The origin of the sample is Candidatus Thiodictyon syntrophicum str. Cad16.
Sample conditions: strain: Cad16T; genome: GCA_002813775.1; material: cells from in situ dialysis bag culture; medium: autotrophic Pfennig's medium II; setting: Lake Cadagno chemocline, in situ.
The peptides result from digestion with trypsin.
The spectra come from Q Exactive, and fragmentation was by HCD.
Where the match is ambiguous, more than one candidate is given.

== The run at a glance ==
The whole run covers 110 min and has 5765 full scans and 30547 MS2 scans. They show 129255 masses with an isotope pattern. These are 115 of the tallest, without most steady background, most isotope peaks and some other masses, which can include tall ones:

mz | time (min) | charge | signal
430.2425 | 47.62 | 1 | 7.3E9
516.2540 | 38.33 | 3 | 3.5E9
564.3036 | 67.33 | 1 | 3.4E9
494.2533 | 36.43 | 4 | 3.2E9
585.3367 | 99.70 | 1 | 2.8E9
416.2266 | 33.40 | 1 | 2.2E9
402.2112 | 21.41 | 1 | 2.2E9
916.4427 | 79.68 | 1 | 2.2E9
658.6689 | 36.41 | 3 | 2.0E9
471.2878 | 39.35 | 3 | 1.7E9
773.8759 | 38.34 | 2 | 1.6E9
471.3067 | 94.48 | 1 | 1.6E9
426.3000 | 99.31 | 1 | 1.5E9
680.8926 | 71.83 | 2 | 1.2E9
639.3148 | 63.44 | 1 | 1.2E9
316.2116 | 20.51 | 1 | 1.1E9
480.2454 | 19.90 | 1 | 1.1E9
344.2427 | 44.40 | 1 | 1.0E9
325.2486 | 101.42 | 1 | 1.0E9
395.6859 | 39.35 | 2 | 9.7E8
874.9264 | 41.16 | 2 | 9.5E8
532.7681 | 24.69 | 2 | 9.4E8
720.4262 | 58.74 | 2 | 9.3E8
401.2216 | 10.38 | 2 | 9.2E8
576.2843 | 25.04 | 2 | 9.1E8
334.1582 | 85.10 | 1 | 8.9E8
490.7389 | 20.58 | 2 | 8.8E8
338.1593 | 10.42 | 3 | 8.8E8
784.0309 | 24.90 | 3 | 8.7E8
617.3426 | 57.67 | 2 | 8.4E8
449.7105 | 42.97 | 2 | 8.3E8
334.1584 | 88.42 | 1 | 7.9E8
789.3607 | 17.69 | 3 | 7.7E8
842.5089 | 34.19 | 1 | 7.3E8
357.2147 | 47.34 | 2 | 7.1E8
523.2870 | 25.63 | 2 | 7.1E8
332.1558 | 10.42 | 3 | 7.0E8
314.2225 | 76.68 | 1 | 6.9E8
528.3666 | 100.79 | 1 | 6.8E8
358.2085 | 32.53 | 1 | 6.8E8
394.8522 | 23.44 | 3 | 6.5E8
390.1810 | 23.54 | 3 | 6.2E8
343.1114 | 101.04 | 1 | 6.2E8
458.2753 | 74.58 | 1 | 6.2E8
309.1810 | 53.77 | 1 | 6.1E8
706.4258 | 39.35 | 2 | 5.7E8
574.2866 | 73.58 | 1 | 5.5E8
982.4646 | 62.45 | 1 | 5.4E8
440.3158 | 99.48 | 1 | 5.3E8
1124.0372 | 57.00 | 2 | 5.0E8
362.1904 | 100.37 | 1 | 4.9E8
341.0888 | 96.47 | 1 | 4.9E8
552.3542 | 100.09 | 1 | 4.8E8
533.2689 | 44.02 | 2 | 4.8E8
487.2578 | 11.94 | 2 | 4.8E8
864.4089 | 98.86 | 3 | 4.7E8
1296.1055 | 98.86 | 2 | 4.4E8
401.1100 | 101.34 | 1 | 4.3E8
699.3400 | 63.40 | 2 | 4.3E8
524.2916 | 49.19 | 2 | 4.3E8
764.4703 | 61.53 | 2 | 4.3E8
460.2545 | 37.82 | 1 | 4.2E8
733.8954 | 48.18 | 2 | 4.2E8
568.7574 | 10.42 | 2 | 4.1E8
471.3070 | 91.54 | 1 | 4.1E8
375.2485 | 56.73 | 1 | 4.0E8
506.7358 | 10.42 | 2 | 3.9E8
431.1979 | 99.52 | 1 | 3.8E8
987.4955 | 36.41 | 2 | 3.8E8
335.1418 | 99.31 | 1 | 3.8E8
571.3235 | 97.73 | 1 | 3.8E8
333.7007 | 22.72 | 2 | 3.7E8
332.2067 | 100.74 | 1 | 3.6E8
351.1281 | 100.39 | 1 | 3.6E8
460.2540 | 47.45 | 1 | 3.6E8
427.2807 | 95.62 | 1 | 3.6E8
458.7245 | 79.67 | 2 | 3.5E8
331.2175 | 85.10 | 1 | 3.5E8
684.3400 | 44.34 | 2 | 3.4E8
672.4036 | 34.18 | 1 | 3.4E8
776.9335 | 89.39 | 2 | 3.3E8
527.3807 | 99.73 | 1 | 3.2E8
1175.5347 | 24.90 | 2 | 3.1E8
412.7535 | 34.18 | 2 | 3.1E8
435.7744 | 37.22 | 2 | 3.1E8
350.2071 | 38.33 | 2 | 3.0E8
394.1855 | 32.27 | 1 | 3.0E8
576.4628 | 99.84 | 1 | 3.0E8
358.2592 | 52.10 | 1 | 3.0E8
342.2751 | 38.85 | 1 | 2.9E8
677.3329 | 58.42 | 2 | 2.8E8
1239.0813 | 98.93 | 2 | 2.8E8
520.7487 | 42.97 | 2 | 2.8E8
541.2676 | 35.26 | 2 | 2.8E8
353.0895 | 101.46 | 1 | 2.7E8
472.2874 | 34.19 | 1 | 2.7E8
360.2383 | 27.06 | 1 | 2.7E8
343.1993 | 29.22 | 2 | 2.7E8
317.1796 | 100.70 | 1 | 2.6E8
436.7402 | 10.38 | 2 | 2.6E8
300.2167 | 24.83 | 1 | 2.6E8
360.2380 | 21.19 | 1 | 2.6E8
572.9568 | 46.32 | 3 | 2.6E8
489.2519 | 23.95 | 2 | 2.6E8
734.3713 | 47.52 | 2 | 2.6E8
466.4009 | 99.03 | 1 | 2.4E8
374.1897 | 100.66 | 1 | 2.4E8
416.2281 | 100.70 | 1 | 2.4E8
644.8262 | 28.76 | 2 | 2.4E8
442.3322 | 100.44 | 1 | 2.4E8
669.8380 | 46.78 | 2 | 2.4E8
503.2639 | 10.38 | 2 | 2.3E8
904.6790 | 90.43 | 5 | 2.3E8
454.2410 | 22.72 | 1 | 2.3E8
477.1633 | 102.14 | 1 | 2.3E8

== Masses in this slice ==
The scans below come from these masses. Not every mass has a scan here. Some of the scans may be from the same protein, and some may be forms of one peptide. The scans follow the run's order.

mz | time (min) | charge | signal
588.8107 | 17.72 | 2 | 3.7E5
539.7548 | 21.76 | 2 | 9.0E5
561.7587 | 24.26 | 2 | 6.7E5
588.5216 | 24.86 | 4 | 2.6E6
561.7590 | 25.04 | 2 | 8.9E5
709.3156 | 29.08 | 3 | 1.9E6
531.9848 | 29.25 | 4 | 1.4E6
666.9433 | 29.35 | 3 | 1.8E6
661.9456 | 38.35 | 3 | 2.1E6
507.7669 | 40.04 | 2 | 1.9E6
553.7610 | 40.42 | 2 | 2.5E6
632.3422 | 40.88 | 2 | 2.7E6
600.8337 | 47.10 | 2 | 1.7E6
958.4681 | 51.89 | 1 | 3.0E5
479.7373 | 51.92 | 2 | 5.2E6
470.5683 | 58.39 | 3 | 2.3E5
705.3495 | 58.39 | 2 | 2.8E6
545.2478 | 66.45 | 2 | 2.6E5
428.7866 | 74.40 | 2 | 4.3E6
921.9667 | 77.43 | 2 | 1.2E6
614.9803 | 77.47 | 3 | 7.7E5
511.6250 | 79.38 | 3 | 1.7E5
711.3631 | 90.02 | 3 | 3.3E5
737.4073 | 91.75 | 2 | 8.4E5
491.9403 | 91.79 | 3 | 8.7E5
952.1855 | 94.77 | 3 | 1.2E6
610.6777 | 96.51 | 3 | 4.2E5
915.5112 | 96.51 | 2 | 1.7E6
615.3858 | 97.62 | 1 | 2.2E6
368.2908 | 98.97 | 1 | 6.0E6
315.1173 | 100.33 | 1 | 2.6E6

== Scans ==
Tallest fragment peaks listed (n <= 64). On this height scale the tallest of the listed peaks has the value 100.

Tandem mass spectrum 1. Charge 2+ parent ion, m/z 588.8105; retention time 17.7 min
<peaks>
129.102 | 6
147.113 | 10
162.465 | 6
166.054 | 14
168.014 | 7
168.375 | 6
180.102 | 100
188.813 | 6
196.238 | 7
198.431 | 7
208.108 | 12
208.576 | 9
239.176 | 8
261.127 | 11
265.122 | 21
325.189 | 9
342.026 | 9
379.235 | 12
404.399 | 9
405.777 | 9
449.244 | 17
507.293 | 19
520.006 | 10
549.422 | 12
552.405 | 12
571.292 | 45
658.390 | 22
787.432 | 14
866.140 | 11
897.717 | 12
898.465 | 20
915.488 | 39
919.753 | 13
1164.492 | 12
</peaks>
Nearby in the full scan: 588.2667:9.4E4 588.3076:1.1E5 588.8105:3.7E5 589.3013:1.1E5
Peptide candidates:
1. LM(ox)QEGGAQVVK isolated at M+1 (90%)
Ion assignments: [(129.102, "y(1)-H2O"), (147.113, "y(1)"), (261.127, "b(2)"), (325.189, "b(3)-CH4SO"), (449.244, "y(9)-H2O++"), (658.390, "y(7)"), (787.432, "y(8)"), (898.465, "y(9)-NH3"), (915.488, "y(9)")]

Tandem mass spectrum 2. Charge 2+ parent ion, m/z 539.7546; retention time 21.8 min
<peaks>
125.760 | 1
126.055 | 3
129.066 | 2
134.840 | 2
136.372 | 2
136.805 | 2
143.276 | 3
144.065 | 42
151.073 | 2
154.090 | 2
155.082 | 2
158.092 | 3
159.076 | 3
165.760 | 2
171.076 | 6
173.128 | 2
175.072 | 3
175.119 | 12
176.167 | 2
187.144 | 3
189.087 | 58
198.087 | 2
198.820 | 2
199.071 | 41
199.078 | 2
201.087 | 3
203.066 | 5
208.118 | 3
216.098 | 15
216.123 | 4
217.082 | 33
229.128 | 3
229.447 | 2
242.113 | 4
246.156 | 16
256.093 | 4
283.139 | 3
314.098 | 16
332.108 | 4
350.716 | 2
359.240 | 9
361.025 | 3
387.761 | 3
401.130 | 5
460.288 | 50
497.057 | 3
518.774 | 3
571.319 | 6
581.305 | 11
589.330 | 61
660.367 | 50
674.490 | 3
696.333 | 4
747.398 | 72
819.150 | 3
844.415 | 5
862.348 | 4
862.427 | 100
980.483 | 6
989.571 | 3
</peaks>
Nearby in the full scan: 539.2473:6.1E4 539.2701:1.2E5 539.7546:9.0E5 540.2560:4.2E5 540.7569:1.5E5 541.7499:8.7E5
Peptide candidates:
1. DTDSAETIAR (99%)
Ion assignments: [(158.092, "y(1)-NH3"), (159.076, "int. SA"), (175.072, "int. DS-CO"), (175.119, "y(1)"), (189.087, "a(2)"), (199.071, "b(2)-H2O"), (201.087, "int. AE"), (203.066, "int. DS"), (217.082, "b(2)"), (229.128, "y(2)-NH3"), (246.156, "y(2)"), (314.098, "b(3)-H2O"), (332.108, "b(3)"), (359.240, "y(3)"), (401.130, "b(4)-H2O"), (460.288, "y(4)"), (571.319, "y(5)-H2O"), (589.330, "y(5)"), (660.367, "y(6)"), (747.398, "y(7)"), (844.415, "y(8)-H2O"), (862.427, "y(8)")]

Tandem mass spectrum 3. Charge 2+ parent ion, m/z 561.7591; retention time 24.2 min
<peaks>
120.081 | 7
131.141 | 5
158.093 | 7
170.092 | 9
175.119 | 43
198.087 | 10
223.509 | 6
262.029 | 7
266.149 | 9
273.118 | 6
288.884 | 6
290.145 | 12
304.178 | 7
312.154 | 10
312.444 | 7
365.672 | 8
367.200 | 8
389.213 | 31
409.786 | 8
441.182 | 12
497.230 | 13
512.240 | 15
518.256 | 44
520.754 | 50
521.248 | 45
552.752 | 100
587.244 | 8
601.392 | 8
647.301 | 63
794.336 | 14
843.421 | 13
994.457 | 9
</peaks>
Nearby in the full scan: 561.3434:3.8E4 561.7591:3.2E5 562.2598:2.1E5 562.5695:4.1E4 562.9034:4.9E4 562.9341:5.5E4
Peptide candidates:
1. QSLM(ox)EEVDR (99%)
Ion assignments: [(158.093, "y(1)-NH3"), (175.119, "y(1)"), (198.087, "b(2)-H2O"), (273.118, "y(2)-NH3"), (290.145, "y(2)"), (312.154, "b(3)-NH3"), (389.213, "y(3)"), (518.256, "y(4)"), (552.752, "parent-H2O++"), (587.244, "b(5)-H2O"), (647.301, "y(5)"), (794.336, "y(6)"), (843.421, "y(7)-CH4SO"), (994.457, "y(8)")]

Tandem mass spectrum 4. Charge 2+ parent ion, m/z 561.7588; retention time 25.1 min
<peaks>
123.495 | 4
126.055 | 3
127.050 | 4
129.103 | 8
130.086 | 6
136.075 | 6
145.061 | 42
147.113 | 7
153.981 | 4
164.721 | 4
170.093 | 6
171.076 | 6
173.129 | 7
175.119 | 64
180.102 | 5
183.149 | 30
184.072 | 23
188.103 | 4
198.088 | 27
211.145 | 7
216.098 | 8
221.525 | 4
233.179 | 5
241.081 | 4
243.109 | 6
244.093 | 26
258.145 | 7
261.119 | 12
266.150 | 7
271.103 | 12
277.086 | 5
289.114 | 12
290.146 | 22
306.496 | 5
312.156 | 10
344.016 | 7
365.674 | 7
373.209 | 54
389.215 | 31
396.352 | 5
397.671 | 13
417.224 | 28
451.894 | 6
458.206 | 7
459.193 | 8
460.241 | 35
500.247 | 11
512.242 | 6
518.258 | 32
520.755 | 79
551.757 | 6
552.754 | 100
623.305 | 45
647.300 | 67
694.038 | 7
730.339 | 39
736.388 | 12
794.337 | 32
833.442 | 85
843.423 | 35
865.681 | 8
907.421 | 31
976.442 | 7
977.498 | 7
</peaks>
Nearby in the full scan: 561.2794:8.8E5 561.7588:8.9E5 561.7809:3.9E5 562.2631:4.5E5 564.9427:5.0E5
The same precursor as scan 3. The peaks in common include scan 3's y(1), y(2), y(3), y(4), y(5) and y(6).
Peptide candidates:
1. QSLM(ox)EEVDR (99%)
Ion assignments: [(175.119, "y(1)"), (188.103, "a(2)"), (198.088, "b(2)-H2O"), (216.098, "b(2)"), (290.146, "y(2)"), (312.156, "b(3)-NH3"), (365.674, "y(6)-CH4SO++"), (389.215, "y(3)"), (397.671, "y(6)++"), (458.206, "b(4)-H2O"), (459.193, "b(4)-NH3"), (500.247, "y(4)-H2O"), (518.258, "y(4)"), (552.754, "parent-H2O++"), (647.300, "y(5)"), (730.339, "y(6)-CH4SO"), (794.337, "y(6)"), (843.423, "y(7)-CH4SO"), (907.421, "y(7)"), (976.442, "y(8)-H2O")]

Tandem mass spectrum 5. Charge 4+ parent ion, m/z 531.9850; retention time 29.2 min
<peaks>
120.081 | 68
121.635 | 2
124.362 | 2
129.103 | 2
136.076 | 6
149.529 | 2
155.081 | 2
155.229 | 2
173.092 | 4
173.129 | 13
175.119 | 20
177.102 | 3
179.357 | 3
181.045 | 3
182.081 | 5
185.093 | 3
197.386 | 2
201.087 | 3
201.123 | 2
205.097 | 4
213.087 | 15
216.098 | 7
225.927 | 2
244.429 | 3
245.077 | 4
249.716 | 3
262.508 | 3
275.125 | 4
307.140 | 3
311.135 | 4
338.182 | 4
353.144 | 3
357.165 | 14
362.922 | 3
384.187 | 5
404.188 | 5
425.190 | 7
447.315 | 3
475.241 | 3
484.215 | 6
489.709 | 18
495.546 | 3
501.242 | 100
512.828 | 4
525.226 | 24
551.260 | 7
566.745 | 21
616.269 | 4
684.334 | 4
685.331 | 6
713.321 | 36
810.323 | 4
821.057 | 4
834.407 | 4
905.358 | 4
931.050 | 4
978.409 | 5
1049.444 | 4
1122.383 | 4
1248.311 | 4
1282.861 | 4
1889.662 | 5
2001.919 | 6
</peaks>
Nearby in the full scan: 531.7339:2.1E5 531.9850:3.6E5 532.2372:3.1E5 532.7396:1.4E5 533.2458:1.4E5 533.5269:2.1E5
Peptide candidates:
1. TVHHMQDEATNFPDPNDR isolated at M+1 (90%)
2. TVHHMQDEATN(deam)FPDPNDR (5%)
Either deamidation, or the instrument picked a heavier isotope.
Ion assignments for the first candidate: [(120.081, "immonium F"), (155.081, "int. AT-H2O"), (173.092, "int. AT"), (173.129, "a(2)"), (175.119, "y(1)"), (185.093, "int. PD-CO"), (201.087, "int. EA"), (201.123, "b(2)"), (213.087, "int. PD"), (216.098, "int. TN"), (245.077, "int. DE"), (275.125, "int. HH"), (338.182, "b(3)"), (357.165, "y(6)++"), (404.188, "y(3)"), (425.190, "b(7)++"), (475.241, "b(4)"), (484.215, "y(4)-NH3"), (489.709, "b(8)++"), (501.242, "y(4)"), (525.226, "b(9)++"), (566.745, "b(10)-H2O++"), (616.269, "y(5)"), (713.321, "y(6)"), (978.409, "b(8)"), (1049.444, "b(9)")]

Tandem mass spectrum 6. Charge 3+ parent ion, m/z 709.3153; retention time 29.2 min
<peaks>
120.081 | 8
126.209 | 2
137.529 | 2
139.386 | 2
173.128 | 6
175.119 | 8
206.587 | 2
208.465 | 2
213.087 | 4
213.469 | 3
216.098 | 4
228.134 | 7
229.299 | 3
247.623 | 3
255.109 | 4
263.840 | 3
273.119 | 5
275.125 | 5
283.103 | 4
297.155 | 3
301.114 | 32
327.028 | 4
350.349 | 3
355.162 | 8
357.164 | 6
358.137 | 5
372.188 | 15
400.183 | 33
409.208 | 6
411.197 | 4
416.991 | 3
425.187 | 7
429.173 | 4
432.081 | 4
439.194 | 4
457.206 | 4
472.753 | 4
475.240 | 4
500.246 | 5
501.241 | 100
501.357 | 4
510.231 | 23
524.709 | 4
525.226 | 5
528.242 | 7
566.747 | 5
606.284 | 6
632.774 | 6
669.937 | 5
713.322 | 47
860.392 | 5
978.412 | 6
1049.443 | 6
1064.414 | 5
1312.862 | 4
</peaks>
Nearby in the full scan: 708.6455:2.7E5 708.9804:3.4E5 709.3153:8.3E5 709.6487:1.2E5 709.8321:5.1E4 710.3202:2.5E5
Peptide candidates:
1. TVHHMQDEATNFPDPNDR isolated at M+2 (99%)
Ion assignments: [(120.081, "immonium F"), (173.128, "a(2)"), (175.119, "y(1)"), (213.087, "int. PD"), (216.098, "int. TN"), (273.119, "y(2)-NH3"), (275.125, "int. HH"), (357.164, "y(6)++"), (425.187, "b(7)++"), (457.206, "int. FPDP"), (475.240, "b(4)"), (501.241, "y(4)"), (525.226, "b(9)++"), (566.747, "b(10)-H2O++"), (606.284, "b(5)"), (632.774, "b(11)++"), (713.322, "y(6)"), (860.392, "y(7)"), (978.412, "b(8)"), (1049.443, "b(9)")]

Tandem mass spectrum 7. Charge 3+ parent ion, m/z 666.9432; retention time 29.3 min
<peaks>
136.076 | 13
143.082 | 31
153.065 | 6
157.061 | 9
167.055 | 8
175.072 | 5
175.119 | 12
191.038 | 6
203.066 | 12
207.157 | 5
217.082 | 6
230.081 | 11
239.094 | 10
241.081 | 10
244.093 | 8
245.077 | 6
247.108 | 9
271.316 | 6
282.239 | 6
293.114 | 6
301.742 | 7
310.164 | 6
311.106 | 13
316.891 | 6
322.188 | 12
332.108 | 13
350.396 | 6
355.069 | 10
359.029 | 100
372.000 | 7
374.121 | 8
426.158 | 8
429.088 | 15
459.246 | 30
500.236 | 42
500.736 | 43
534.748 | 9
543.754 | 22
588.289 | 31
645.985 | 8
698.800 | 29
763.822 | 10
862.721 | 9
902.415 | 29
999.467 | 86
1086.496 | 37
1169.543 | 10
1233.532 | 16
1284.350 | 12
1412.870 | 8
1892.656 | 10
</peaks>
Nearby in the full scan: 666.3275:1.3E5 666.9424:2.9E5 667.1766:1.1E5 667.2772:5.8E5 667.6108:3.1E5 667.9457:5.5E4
Peptide candidates:
1. AASDEEYM(ox)SPGQEEHFR (99%)
Ion assignments: [(136.076, "immonium Y"), (143.082, "b(2)"), (175.072, "int. SD-CO"), (175.119, "y(1)"), (203.066, "int. SD"), (217.082, "int. DE-CO"), (245.077, "int. DE"), (293.114, "int. EY"), (311.106, "int. YM(ox)"), (322.188, "y(2)"), (332.108, "int. SDE"), (374.121, "int. DEE"), (459.246, "y(3)"), (500.236, "y(8)++"), (500.736, "y(8)++ isotope"), (534.748, "y(9)-H2O++"), (543.754, "y(9)++"), (588.289, "y(4)"), (698.800, "y(11)++"), (902.415, "y(7)"), (999.467, "y(8)"), (1086.496, "y(9)"), (1233.532, "y(10)")]

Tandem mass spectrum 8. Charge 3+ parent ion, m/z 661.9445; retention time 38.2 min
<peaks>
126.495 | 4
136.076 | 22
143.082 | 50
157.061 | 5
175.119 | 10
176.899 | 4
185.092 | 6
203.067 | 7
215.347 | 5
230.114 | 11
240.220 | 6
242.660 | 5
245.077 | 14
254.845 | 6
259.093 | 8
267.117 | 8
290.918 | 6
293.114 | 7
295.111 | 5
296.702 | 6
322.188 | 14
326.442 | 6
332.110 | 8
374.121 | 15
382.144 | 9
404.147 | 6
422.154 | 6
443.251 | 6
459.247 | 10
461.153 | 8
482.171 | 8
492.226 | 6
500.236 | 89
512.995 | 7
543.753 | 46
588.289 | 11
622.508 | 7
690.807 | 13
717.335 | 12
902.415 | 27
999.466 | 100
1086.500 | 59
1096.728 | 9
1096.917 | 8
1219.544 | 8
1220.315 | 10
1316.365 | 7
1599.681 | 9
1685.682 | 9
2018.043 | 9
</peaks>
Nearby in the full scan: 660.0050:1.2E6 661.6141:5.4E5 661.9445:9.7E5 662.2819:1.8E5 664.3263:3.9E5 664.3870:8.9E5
Peptide candidates:
1. AASDEEYMSPGQEEHFR isolated at M+1 (99%)
Ion assignments: [(136.076, "immonium Y"), (143.082, "b(2)"), (175.119, "y(1)"), (185.092, "int. SP"), (203.067, "int. SD"), (230.114, "b(3)"), (245.077, "int. DE"), (259.093, "int. EE"), (267.117, "int. YM-CO"), (293.114, "int. EY"), (295.111, "int. YM"), (322.188, "y(2)"), (332.110, "int. SDE"), (374.121, "int. DEE"), (382.144, "int. YMS"), (404.147, "int. EEY-H2O"), (422.154, "int. EEY"), (459.247, "y(3)"), (461.153, "int. SDEE"), (500.236, "y(8)++"), (543.753, "y(9)++"), (588.289, "y(4)"), (690.807, "y(11)++"), (717.335, "y(5)"), (902.415, "y(7)"), (999.466, "y(8)"), (1086.500, "y(9)")]

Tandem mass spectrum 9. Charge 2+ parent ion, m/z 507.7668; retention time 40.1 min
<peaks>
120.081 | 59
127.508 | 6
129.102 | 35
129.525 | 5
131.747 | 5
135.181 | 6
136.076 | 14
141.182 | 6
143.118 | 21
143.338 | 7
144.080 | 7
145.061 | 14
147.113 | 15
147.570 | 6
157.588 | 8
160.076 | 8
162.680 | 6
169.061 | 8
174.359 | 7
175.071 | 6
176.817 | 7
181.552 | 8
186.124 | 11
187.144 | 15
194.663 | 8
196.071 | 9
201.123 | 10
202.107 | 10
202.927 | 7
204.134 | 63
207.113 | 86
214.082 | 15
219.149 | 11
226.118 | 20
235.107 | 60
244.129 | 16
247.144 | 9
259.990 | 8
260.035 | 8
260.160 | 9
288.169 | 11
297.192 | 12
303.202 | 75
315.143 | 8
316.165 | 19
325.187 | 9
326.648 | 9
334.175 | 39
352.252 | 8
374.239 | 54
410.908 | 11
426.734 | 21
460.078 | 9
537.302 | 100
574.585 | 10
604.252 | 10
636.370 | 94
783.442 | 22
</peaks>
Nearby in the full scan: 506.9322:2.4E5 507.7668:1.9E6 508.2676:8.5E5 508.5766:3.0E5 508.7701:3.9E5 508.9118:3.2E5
Peptide candidates:
1. GSSFVYAVGK (99%)
Ion assignments: [(120.081, "immonium F"), (129.102, "y(1)-H2O"), (136.076, "immonium Y"), (145.061, "b(2)"), (147.113, "y(1)"), (175.071, "int. SS"), (186.124, "y(2)-H2O"), (204.134, "y(2)"), (207.113, "int. SF-CO"), (214.082, "b(3)-H2O"), (219.149, "int. FV-CO"), (235.107, "int. SF"), (247.144, "int. FV"), (303.202, "y(3)"), (316.165, "int. SFV-H2O"), (334.175, "int. SFV"), (374.239, "y(4)"), (426.734, "y(8)-H2O++"), (537.302, "y(5)"), (636.370, "y(6)"), (783.442, "y(7)")]

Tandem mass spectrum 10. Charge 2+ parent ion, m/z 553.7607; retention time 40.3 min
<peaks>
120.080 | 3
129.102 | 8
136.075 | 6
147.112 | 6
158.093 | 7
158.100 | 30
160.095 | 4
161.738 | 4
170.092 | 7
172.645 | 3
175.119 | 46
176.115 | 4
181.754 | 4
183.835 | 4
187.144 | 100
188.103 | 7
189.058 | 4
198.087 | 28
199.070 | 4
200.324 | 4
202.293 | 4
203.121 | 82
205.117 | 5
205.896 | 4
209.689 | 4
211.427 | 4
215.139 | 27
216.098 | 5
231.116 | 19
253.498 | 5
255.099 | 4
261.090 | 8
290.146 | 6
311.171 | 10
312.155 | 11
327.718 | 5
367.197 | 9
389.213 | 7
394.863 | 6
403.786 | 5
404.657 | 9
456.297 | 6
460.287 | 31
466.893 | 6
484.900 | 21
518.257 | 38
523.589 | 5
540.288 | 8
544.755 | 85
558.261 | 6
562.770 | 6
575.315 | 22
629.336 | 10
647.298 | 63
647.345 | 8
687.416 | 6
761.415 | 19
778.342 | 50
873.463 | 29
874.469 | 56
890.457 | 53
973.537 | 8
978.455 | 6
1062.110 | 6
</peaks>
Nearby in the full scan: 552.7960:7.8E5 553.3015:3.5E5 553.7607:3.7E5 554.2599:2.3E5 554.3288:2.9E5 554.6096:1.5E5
Relative to scan 4, the neutral mass is about 16.00 Da lighter. Shared peaks include that scan's b(2), y(1), y(2), y(3), y(4) and y(5). Shifted by that mass: that scan's y(6) to 778.342.
Peptide candidates:
1. QSLMEEVDR (99%)
Ion assignments: [(158.093, "y(1)-NH3"), (175.119, "y(1)"), (188.103, "a(2)"), (198.087, "b(2)-H2O"), (199.070, "b(2)-NH3"), (216.098, "b(2)"), (290.146, "y(2)"), (311.171, "b(3)-H2O"), (312.155, "b(3)-NH3"), (389.213, "y(3)"), (518.257, "y(4)"), (544.755, "parent-H2O++"), (647.298, "y(5)"), (778.342, "y(6)"), (978.455, "y(8)")]
Probably mixed in: TIESVDAITR [z=2] - b(2) 215.139, y(4) 460.287, y(5) 575.315, y(7) 761.415, y(8) 890.457

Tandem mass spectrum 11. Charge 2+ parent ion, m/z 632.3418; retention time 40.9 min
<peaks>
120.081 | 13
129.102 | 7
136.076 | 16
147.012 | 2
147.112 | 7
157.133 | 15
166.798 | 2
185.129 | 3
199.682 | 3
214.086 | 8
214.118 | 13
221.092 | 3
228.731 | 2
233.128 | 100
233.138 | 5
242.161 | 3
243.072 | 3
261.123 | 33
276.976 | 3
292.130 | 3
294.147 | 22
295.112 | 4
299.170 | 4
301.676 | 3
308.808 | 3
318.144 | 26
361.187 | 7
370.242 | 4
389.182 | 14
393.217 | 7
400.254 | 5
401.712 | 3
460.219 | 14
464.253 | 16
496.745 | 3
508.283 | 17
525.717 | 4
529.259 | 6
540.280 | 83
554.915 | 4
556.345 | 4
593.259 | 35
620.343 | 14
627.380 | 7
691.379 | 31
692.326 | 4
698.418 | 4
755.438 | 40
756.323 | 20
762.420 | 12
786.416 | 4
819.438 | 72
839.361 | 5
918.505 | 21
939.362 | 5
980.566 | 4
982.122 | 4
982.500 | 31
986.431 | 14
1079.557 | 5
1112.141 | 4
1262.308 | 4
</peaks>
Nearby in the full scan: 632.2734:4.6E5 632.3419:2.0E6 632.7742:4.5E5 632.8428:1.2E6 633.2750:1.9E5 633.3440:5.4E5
Peptide candidates:
1. LAPYGAAGVAVM(ox)K (99%)
Ion assignments: [(129.102, "y(1)-H2O"), (136.076, "immonium Y"), (147.112, "y(1)"), (157.133, "a(2)"), (185.129, "b(2)"), (221.092, "int. YG"), (233.128, "int. PY-CO"), (261.123, "int. PY"), (292.130, "int. YGA"), (294.147, "y(2)"), (299.170, "int. AAGV"), (318.144, "int. PYG"), (389.182, "int. APYG"), (393.217, "y(3)"), (400.254, "y(4)-CH4SO"), (401.712, "y(9)-NH3++"), (460.219, "int. PYGAA"), (464.253, "y(4)"), (508.283, "y(11)-CH4SO++"), (540.280, "y(11)++"), (556.345, "y(6)-CH4SO"), (620.343, "y(6)"), (627.380, "y(7)-CH4SO"), (691.379, "y(7)"), (698.418, "y(8)-CH4SO"), (755.438, "y(9)-CH4SO"), (762.420, "y(8)"), (819.438, "y(9)"), (918.505, "y(10)-CH4SO"), (982.500, "y(10)"), (1079.557, "y(11)")]
Probably mixed in: GGVFM(ox)YPM(ox)DSK [z=2] - b(3) 214.118, b(4) 361.187, y(5) 593.259, y(6) 756.323

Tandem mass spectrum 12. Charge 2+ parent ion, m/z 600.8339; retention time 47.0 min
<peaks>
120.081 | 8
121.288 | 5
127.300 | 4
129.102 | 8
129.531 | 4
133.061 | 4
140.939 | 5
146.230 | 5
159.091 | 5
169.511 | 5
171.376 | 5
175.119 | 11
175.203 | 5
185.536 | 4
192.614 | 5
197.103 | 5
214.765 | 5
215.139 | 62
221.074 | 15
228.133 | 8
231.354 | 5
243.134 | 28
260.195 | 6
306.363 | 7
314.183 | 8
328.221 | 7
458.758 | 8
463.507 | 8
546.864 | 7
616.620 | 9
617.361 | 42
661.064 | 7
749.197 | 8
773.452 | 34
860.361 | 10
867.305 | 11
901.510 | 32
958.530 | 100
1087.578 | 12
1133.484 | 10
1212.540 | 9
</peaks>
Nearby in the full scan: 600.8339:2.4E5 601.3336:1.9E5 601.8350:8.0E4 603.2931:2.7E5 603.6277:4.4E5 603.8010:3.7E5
Peptide candidates:
1. LEGGAGVLETVR (99%)
Ion assignments: [(175.119, "y(1)"), (215.139, "a(2)"), (228.133, "int. AGV"), (243.134, "b(2)"), (617.361, "y(5)"), (773.452, "y(7)"), (901.510, "y(9)"), (958.530, "y(10)"), (1087.578, "y(11)")]

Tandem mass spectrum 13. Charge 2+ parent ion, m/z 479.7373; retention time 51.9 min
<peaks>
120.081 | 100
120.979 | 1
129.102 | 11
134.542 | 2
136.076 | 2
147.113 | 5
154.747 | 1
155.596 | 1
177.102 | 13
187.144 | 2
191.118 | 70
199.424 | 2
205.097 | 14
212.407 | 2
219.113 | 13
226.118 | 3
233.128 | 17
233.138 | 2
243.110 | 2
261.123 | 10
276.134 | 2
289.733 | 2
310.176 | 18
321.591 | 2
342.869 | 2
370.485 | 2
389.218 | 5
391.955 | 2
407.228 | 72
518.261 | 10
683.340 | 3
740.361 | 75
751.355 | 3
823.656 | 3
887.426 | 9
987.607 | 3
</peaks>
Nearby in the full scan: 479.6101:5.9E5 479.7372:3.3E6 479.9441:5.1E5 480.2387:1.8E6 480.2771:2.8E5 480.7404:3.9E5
Peptide candidates:
1. AFGFEPYK (99%)
Ion assignments: [(120.081, "immonium F"), (129.102, "y(1)-H2O"), (136.076, "immonium Y"), (147.113, "y(1)"), (177.102, "int. FG-CO"), (191.118, "a(2)"), (205.097, "int. FG"), (219.113, "b(2)"), (233.128, "int. PY-CO"), (261.123, "int. PY"), (276.134, "b(3)"), (310.176, "y(2)"), (389.218, "y(3)-H2O"), (407.228, "y(3)"), (518.261, "y(4)-H2O"), (683.340, "y(5)"), (740.361, "y(6)"), (887.426, "y(7)")]

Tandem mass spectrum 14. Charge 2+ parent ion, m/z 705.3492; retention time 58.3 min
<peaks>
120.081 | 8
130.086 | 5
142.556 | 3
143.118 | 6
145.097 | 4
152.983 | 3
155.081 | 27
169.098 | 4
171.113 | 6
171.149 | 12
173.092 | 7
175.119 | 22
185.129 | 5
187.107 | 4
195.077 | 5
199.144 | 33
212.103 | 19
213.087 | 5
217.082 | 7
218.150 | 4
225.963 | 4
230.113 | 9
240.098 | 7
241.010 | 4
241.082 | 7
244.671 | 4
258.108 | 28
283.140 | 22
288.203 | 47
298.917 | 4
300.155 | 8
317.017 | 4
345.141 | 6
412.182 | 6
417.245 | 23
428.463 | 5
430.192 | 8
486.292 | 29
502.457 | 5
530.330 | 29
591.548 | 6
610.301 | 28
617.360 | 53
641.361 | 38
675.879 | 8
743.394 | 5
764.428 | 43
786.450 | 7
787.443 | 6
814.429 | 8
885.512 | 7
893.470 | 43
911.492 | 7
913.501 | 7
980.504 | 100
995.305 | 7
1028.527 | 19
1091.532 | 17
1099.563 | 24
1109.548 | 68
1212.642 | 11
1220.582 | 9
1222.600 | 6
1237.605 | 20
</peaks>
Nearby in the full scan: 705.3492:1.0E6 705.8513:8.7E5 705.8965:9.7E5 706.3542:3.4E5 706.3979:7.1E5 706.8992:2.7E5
Peptide candidates:
1. ATQESEFSLELR (99%)
Ion assignments: [(120.081, "immonium F"), (145.097, "a(2)"), (155.081, "b(2)-H2O"), (173.092, "b(2)"), (175.119, "y(1)"), (212.103, "int. TQ-H2O"), (217.082, "int. ES"), (230.113, "int. TQ"), (240.098, "int. QE-H2O"), (258.108, "int. QE"), (283.140, "b(3)-H2O"), (288.203, "y(2)"), (345.141, "int. QES"), (412.182, "b(4)-H2O"), (417.245, "y(3)"), (430.192, "b(4)"), (530.330, "y(4)"), (610.301, "y(10)-H2O++"), (617.360, "y(5)"), (764.428, "y(6)"), (893.470, "y(7)"), (980.504, "y(8)"), (1091.532, "y(9)-H2O"), (1109.548, "y(9)"), (1220.582, "y(10)-NH3"), (1237.605, "y(10)")]
Probably mixed in: VVLADVAQEPLEK [z=2] - b(2) 199.144, y(4) 486.292, y(6) 743.394, y(7) 814.429, y(8) 913.501, y(9) 1028.527, y(10) 1099.563, y(11) 1212.642

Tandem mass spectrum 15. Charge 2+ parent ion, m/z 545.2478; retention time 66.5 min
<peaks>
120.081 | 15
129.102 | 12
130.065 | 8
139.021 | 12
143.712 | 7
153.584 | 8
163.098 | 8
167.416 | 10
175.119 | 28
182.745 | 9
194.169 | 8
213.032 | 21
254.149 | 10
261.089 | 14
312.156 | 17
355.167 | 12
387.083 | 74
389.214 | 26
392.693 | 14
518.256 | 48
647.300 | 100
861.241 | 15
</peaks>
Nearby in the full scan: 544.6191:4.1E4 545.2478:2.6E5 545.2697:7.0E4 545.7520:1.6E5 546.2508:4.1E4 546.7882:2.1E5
Compared with scan 10, this peptide measures about 17.03 Da lighter. Shared peaks include scan 10's y(1), y(3), y(4) and y(5).
Peptide candidates:
1. (pyro)-QSLMEEVDR (99%)
Ion assignments: [(175.119, "y(1)"), (261.089, "int. ME"), (312.156, "b(3)"), (389.214, "y(3)"), (518.256, "y(4)"), (647.300, "y(5)")]

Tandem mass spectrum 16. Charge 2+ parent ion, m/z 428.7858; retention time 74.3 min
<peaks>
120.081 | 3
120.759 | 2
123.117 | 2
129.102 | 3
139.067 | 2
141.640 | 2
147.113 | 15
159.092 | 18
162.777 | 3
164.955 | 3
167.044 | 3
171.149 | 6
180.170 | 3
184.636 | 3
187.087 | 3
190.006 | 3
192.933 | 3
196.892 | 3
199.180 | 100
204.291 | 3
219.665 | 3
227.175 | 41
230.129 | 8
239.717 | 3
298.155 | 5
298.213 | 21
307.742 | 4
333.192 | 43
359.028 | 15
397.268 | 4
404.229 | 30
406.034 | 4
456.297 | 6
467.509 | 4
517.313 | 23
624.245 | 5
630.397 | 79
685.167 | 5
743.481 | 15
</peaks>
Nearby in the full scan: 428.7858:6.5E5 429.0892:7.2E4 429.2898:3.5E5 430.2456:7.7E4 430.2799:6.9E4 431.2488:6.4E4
Peptide candidates:
1. LILLAWK (99%)
Ion assignments: [(129.102, "y(1)-H2O"), (147.113, "y(1)"), (159.092, "immonium W"), (199.180, "a(2)"), (227.175, "b(2)"), (298.213, "int. LLA"), (333.192, "y(2)"), (404.229, "y(3)"), (517.313, "y(4)"), (630.397, "y(5)"), (743.481, "y(6)")]

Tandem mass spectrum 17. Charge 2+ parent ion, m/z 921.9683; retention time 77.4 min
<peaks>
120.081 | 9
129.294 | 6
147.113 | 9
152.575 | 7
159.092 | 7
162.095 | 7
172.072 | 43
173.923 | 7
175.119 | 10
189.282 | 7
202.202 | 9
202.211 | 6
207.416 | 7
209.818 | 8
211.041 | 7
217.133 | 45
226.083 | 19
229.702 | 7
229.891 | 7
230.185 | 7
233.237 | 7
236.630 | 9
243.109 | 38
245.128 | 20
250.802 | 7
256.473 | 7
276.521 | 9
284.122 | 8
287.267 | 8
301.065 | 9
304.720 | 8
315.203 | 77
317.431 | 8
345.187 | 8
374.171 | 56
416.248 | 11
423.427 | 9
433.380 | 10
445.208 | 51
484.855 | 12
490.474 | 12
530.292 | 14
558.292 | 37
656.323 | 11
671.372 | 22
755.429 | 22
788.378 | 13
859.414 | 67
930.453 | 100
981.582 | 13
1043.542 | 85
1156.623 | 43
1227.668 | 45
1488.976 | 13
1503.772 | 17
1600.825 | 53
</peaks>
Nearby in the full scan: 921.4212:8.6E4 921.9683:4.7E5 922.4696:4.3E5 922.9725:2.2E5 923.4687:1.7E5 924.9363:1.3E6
Peptide candidates:
1. NGAPFEALLAADQETPAK (99%)
Ion assignments: [(120.081, "immonium F"), (147.113, "y(1)"), (172.072, "b(2)"), (217.133, "int. PF-CO"), (226.083, "b(3)-NH3"), (243.109, "b(3)"), (245.128, "int. PF"), (315.203, "y(3)"), (374.171, "int. PFE"), (416.248, "y(4)"), (445.208, "int. APFE"), (558.292, "int. PFEAL"), (656.323, "y(6)-NH3"), (671.372, "int. PFEALL"), (788.378, "y(7)"), (859.414, "y(8)"), (930.453, "y(9)"), (1043.542, "y(10)"), (1156.623, "y(11)"), (1227.668, "y(12)"), (1503.772, "y(14)"), (1600.825, "y(15)")]

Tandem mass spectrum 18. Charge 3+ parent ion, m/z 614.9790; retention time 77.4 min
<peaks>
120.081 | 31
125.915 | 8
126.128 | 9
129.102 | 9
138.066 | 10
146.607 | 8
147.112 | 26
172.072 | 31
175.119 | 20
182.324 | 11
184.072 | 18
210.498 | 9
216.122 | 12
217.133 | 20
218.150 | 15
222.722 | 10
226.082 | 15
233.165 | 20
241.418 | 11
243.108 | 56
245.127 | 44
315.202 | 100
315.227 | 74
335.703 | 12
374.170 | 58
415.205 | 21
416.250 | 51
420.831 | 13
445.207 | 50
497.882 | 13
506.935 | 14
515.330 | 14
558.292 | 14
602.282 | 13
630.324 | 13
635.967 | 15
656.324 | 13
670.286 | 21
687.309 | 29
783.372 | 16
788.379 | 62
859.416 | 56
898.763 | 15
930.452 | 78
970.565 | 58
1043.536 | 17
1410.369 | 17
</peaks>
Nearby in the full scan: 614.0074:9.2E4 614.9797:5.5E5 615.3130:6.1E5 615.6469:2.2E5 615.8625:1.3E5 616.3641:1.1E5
Same neutral mass as scan 17, at another charge and at about the same time. The peaks in common include that scan's b(3), y(1), y(3), y(4), y(7), y(8), y(9) and y(10).
Peptide candidates:
1. NGAPFEALLAADQETPAK (99%)
Ion assignments: [(120.081, "immonium F"), (129.102, "y(1)-H2O"), (147.112, "y(1)"), (172.072, "b(2)"), (217.133, "int. PF-CO"), (218.150, "y(2)"), (226.082, "b(3)-NH3"), (243.108, "b(3)"), (245.127, "int. PF"), (315.202, "y(3)"), (374.170, "int. PFE"), (416.250, "y(4)"), (445.207, "int. APFE"), (558.292, "int. PFEAL"), (656.324, "y(6)-NH3"), (670.286, "b(7)-NH3"), (687.309, "b(7)"), (783.372, "b(8)-NH3"), (788.379, "y(7)"), (859.416, "y(8)"), (930.452, "y(9)"), (1043.536, "y(10)")]

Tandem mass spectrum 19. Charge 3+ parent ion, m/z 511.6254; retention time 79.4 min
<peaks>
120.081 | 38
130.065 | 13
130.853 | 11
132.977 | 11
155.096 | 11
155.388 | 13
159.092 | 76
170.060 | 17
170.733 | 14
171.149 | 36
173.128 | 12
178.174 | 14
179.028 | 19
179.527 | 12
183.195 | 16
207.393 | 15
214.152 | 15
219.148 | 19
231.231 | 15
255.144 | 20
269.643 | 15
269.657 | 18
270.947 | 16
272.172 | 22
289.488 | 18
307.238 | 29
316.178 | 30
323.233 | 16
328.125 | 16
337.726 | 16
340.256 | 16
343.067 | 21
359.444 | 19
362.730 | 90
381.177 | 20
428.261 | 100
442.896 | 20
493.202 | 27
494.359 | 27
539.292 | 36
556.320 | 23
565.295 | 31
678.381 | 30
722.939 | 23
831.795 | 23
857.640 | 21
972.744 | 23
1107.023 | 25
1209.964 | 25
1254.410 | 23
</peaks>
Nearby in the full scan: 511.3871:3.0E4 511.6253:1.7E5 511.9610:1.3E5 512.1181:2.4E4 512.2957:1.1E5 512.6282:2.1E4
Peptide candidates:
1. LPPGEALLWQGVPR (90%)
Ion assignments: [(159.092, "immonium W"), (255.144, "y(2)-NH3"), (272.172, "y(2)"), (381.177, "int. PPGE"), (428.261, "y(4)"), (539.292, "y(5)-NH3"), (556.320, "y(5)"), (565.295, "b(6)"), (678.381, "b(7)")]

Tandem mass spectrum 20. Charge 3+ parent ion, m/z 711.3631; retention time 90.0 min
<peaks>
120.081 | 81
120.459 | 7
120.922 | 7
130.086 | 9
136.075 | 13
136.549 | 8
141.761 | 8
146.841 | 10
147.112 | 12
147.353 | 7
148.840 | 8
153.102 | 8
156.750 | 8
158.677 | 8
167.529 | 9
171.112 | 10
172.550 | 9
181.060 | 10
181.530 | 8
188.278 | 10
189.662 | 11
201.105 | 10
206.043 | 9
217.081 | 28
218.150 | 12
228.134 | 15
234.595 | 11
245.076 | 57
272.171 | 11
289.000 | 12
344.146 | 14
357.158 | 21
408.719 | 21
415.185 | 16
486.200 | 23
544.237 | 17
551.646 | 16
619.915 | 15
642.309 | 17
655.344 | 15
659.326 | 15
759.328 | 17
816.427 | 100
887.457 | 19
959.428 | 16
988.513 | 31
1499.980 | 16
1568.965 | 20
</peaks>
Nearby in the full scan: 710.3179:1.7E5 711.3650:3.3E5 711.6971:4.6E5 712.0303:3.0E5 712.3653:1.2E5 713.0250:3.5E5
Peptide candidates:
1. DEVQVAVAANFTAPMQEIAK (90%)
Ion assignments: [(120.081, "immonium F"), (130.086, "y(1)-NH3"), (147.112, "y(1)"), (171.112, "int. VA"), (217.081, "a(2)"), (218.150, "y(2)"), (228.134, "int. VQ"), (245.076, "b(2)"), (344.146, "b(3)"), (357.158, "int. PMQ"), (408.719, "y(7)++"), (486.200, "int. PMQE"), (642.309, "b(6)"), (816.427, "y(7)"), (887.457, "y(8)"), (988.513, "y(9)")]

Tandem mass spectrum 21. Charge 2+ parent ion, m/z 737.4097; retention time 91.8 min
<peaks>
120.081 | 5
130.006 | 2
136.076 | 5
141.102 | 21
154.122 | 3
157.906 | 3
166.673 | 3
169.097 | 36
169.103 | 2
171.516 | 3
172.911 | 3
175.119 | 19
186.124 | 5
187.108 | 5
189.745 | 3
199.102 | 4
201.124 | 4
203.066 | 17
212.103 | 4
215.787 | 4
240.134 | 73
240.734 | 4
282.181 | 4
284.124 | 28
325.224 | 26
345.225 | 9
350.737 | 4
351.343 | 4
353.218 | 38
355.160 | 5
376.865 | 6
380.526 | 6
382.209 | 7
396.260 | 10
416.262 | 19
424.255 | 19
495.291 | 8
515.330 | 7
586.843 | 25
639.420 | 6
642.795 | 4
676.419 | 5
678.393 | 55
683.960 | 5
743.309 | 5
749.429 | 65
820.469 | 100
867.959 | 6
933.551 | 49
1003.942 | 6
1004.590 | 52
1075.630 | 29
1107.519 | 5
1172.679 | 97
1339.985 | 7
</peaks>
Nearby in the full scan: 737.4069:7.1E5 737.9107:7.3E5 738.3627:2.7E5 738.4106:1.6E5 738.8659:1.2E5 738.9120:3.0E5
Peptide candidates:
1. DSVPAALAAYVAAVR (99%)
Ion assignments: [(136.076, "immonium Y"), (141.102, "int. PA-CO"), (169.097, "int. PA"), (175.119, "y(1)"), (187.108, "int. SV"), (203.066, "b(2)"), (240.134, "int. PAA"), (284.124, "b(3)-H2O"), (345.225, "y(3)"), (353.218, "int. PAAL"), (416.262, "y(4)"), (424.255, "int. PAALA"), (495.291, "int. PAALAA"), (515.330, "y(5)"), (586.843, "y(12)++"), (678.393, "y(6)"), (749.429, "y(7)"), (820.469, "y(8)"), (933.551, "y(9)"), (1004.590, "y(10)"), (1075.630, "y(11)"), (1172.679, "y(12)")]

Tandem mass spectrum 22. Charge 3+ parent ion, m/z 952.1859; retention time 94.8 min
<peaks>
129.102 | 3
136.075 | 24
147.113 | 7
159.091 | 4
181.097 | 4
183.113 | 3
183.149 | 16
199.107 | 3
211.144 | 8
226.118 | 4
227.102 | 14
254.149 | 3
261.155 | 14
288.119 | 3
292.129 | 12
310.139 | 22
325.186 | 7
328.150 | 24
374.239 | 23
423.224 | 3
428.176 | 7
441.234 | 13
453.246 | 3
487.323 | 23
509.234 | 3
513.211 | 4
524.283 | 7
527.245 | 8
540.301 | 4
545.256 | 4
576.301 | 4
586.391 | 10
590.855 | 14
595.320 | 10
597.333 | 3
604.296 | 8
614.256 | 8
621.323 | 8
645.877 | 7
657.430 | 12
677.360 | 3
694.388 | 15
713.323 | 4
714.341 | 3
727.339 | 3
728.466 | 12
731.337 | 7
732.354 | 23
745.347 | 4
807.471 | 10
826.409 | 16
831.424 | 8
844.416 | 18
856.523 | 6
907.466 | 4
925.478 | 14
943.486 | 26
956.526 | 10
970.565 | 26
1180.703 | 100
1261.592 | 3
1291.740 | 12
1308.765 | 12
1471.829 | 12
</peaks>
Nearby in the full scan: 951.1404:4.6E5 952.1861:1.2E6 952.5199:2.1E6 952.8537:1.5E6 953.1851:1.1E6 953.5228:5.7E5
Peptide candidates:
1. VTEGSAWIVPETLYQPINQAAVILNK (99%)
Ion assignments: [(129.102, "y(1)-H2O"), (136.075, "immonium Y"), (147.113, "y(1)"), (159.091, "immonium W"), (183.113, "b(2)-H2O"), (183.149, "int. PI-CO"), (199.107, "int. PE-CO"), (211.144, "int. PI"), (226.118, "int. QP"), (227.102, "int. PE"), (261.155, "y(2)"), (288.119, "int. TEG"), (292.129, "int. YQ"), (310.139, "int. PET-H2O"), (325.186, "int. PIN"), (328.150, "int. PET"), (374.239, "y(3)"), (441.234, "int. PETL"), (453.246, "int. QPIN"), (487.323, "y(4)"), (524.283, "int. PINQA"), (527.245, "b(6)-H2O"), (545.256, "b(6)"), (586.391, "y(5)"), (590.855, "y(11)++"), (595.320, "int. PINQAA"), (604.296, "int. PETLY"), (657.430, "y(6)"), (713.323, "b(7)-H2O"), (728.466, "y(7)"), (731.337, "b(7)"), (732.354, "int. PETLYQ"), (826.409, "b(8)-H2O"), (844.416, "b(8)"), (856.523, "y(8)"), (925.478, "b(9)-H2O"), (943.486, "b(9)"), (956.526, "y(17)++"), (970.565, "y(9)"), (1180.703, "y(11)"), (1291.740, "y(12)-NH3"), (1308.765, "y(12)"), (1471.829, "y(13)")]

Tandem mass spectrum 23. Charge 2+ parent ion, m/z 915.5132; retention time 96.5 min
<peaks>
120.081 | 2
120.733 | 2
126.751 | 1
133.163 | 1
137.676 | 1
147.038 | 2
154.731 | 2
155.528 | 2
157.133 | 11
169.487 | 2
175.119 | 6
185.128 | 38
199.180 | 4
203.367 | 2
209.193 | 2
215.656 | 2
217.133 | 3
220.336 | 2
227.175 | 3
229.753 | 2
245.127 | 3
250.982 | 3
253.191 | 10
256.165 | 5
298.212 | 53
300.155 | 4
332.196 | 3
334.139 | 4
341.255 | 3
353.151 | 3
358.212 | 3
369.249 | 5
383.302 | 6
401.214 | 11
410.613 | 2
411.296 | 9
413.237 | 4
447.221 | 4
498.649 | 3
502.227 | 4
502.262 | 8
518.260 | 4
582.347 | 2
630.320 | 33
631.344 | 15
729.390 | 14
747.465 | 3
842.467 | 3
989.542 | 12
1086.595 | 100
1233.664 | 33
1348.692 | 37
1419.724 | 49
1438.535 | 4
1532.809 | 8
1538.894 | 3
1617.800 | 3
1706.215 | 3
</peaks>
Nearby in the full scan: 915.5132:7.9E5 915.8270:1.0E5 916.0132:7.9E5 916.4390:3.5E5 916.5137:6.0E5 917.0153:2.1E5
Peptide candidates:
1. ALLIADFPFLVGATPER (99%)
Ion assignments: [(120.081, "immonium F"), (157.133, "a(2)"), (175.119, "y(1)"), (185.128, "b(2)"), (199.180, "int. LL-CO"), (217.133, "int. FP-CO"), (227.175, "int. LL"), (245.127, "int. FP"), (298.212, "b(3)"), (300.155, "int. IAD"), (334.139, "int. ADF"), (358.212, "int. PFL"), (383.302, "a(4)"), (401.214, "y(3)"), (411.296, "b(4)"), (413.237, "int. LIAD"), (447.221, "int. IADF"), (502.262, "y(4)"), (630.320, "y(6)"), (729.390, "y(7)"), (842.467, "y(8)"), (989.542, "y(9)"), (1086.595, "y(10)"), (1233.664, "y(11)"), (1348.692, "y(12)"), (1419.724, "y(13)"), (1532.809, "y(14)")]

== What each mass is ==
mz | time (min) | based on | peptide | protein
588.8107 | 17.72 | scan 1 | LM(ox)QEGGAQVVK isolated at M+1 | panB
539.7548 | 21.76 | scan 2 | DTDSAETIAR | panB
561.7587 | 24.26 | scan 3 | QSLM(ox)EEVDR | dksA
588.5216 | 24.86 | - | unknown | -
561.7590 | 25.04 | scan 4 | QSLM(ox)EEVDR | dksA
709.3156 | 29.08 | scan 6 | TVHHMQDEATNFPDPNDR isolated at M+2 | dksA
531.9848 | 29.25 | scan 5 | TVHHMQDEATNFPDPNDR isolated at M+1 | dksA
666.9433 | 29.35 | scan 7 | AASDEEYM(ox)SPGQEEHFR | dksA
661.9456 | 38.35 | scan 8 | AASDEEYMSPGQEEHFR isolated at M+1 | dksA
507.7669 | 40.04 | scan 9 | GSSFVYAVGK | Molybdate ABC transporter substrate-binding protein (A0A2K8U6M3)
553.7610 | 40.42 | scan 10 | QSLMEEVDR | dksA
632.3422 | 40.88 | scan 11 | LAPYGAAGVAVM(ox)K | Molybdate ABC transporter substrate-binding protein (A0A2K8U6M3)
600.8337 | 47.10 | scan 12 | LEGGAGVLETVR | panB
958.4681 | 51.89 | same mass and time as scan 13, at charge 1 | AFGFEPYK | dksA
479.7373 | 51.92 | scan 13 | AFGFEPYK | dksA
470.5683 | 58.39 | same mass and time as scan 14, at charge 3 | ATQESEFSLELR | dksA
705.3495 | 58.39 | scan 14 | ATQESEFSLELR | dksA
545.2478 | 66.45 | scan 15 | (pyro)-QSLMEEVDR | dksA
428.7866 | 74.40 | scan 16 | LILLAWK | dksA
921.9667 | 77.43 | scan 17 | NGAPFEALLAADQETPAK | Molybdate ABC transporter substrate-binding protein (A0A2K8U6M3)
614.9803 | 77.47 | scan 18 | NGAPFEALLAADQETPAK | Molybdate ABC transporter substrate-binding protein (A0A2K8U6M3)
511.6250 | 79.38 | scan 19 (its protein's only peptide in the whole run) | LPPGEALLWQGVPR | Phosphopantetheine adenylyltransferase (A0A2K8UIR5) (rests on one peptide)
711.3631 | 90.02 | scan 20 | DEVQVAVAANFTAPMQEIAK | Molybdate ABC transporter substrate-binding protein (A0A2K8U6M3)
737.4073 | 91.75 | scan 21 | DSVPAALAAYVAAVR | panB
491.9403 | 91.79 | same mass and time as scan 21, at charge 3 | DSVPAALAAYVAAVR | panB
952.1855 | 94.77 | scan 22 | VTEGSAWIVPETLYQPINQAAVILNK | Molybdate ABC transporter substrate-binding protein (A0A2K8U6M3)
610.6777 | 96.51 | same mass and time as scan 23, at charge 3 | ALLIADFPFLVGATPER | panB
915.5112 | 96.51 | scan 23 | ALLIADFPFLVGATPER | panB
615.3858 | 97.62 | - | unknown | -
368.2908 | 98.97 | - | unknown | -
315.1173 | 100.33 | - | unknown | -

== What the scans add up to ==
- Scans 1, 2, 12, 21 and 23: 5 peptides of 3-methyl-2-oxobutanoate hydroxymethyltransferase (panB, A0A2K8UAJ3, Candidatus Thiodictyon). These scans cover residues 81-97, 105-127, 159-168 and 241-255 of its 267 residues.
- Scans 3, 4, 5, 6, 7, 8, 10, 13, 14, 15 and 16: 6 peptides of RNA polymerase-binding transcription factor DksA (dksA, A0A2K8UC87, Candidatus Thiodictyon). These scans cover residues 16-86 of its 149 residues.
- Scans 9, 11, 17, 18, 20 and 22: 5 peptides of Molybdate ABC transporter substrate-binding protein (THSYN_09650, A0A2K8U6M3, Candidatus Thiodictyon). These scans cover residues 23-42, 68-85, 95-104, 137-149 and 195-220 of its 250 residues.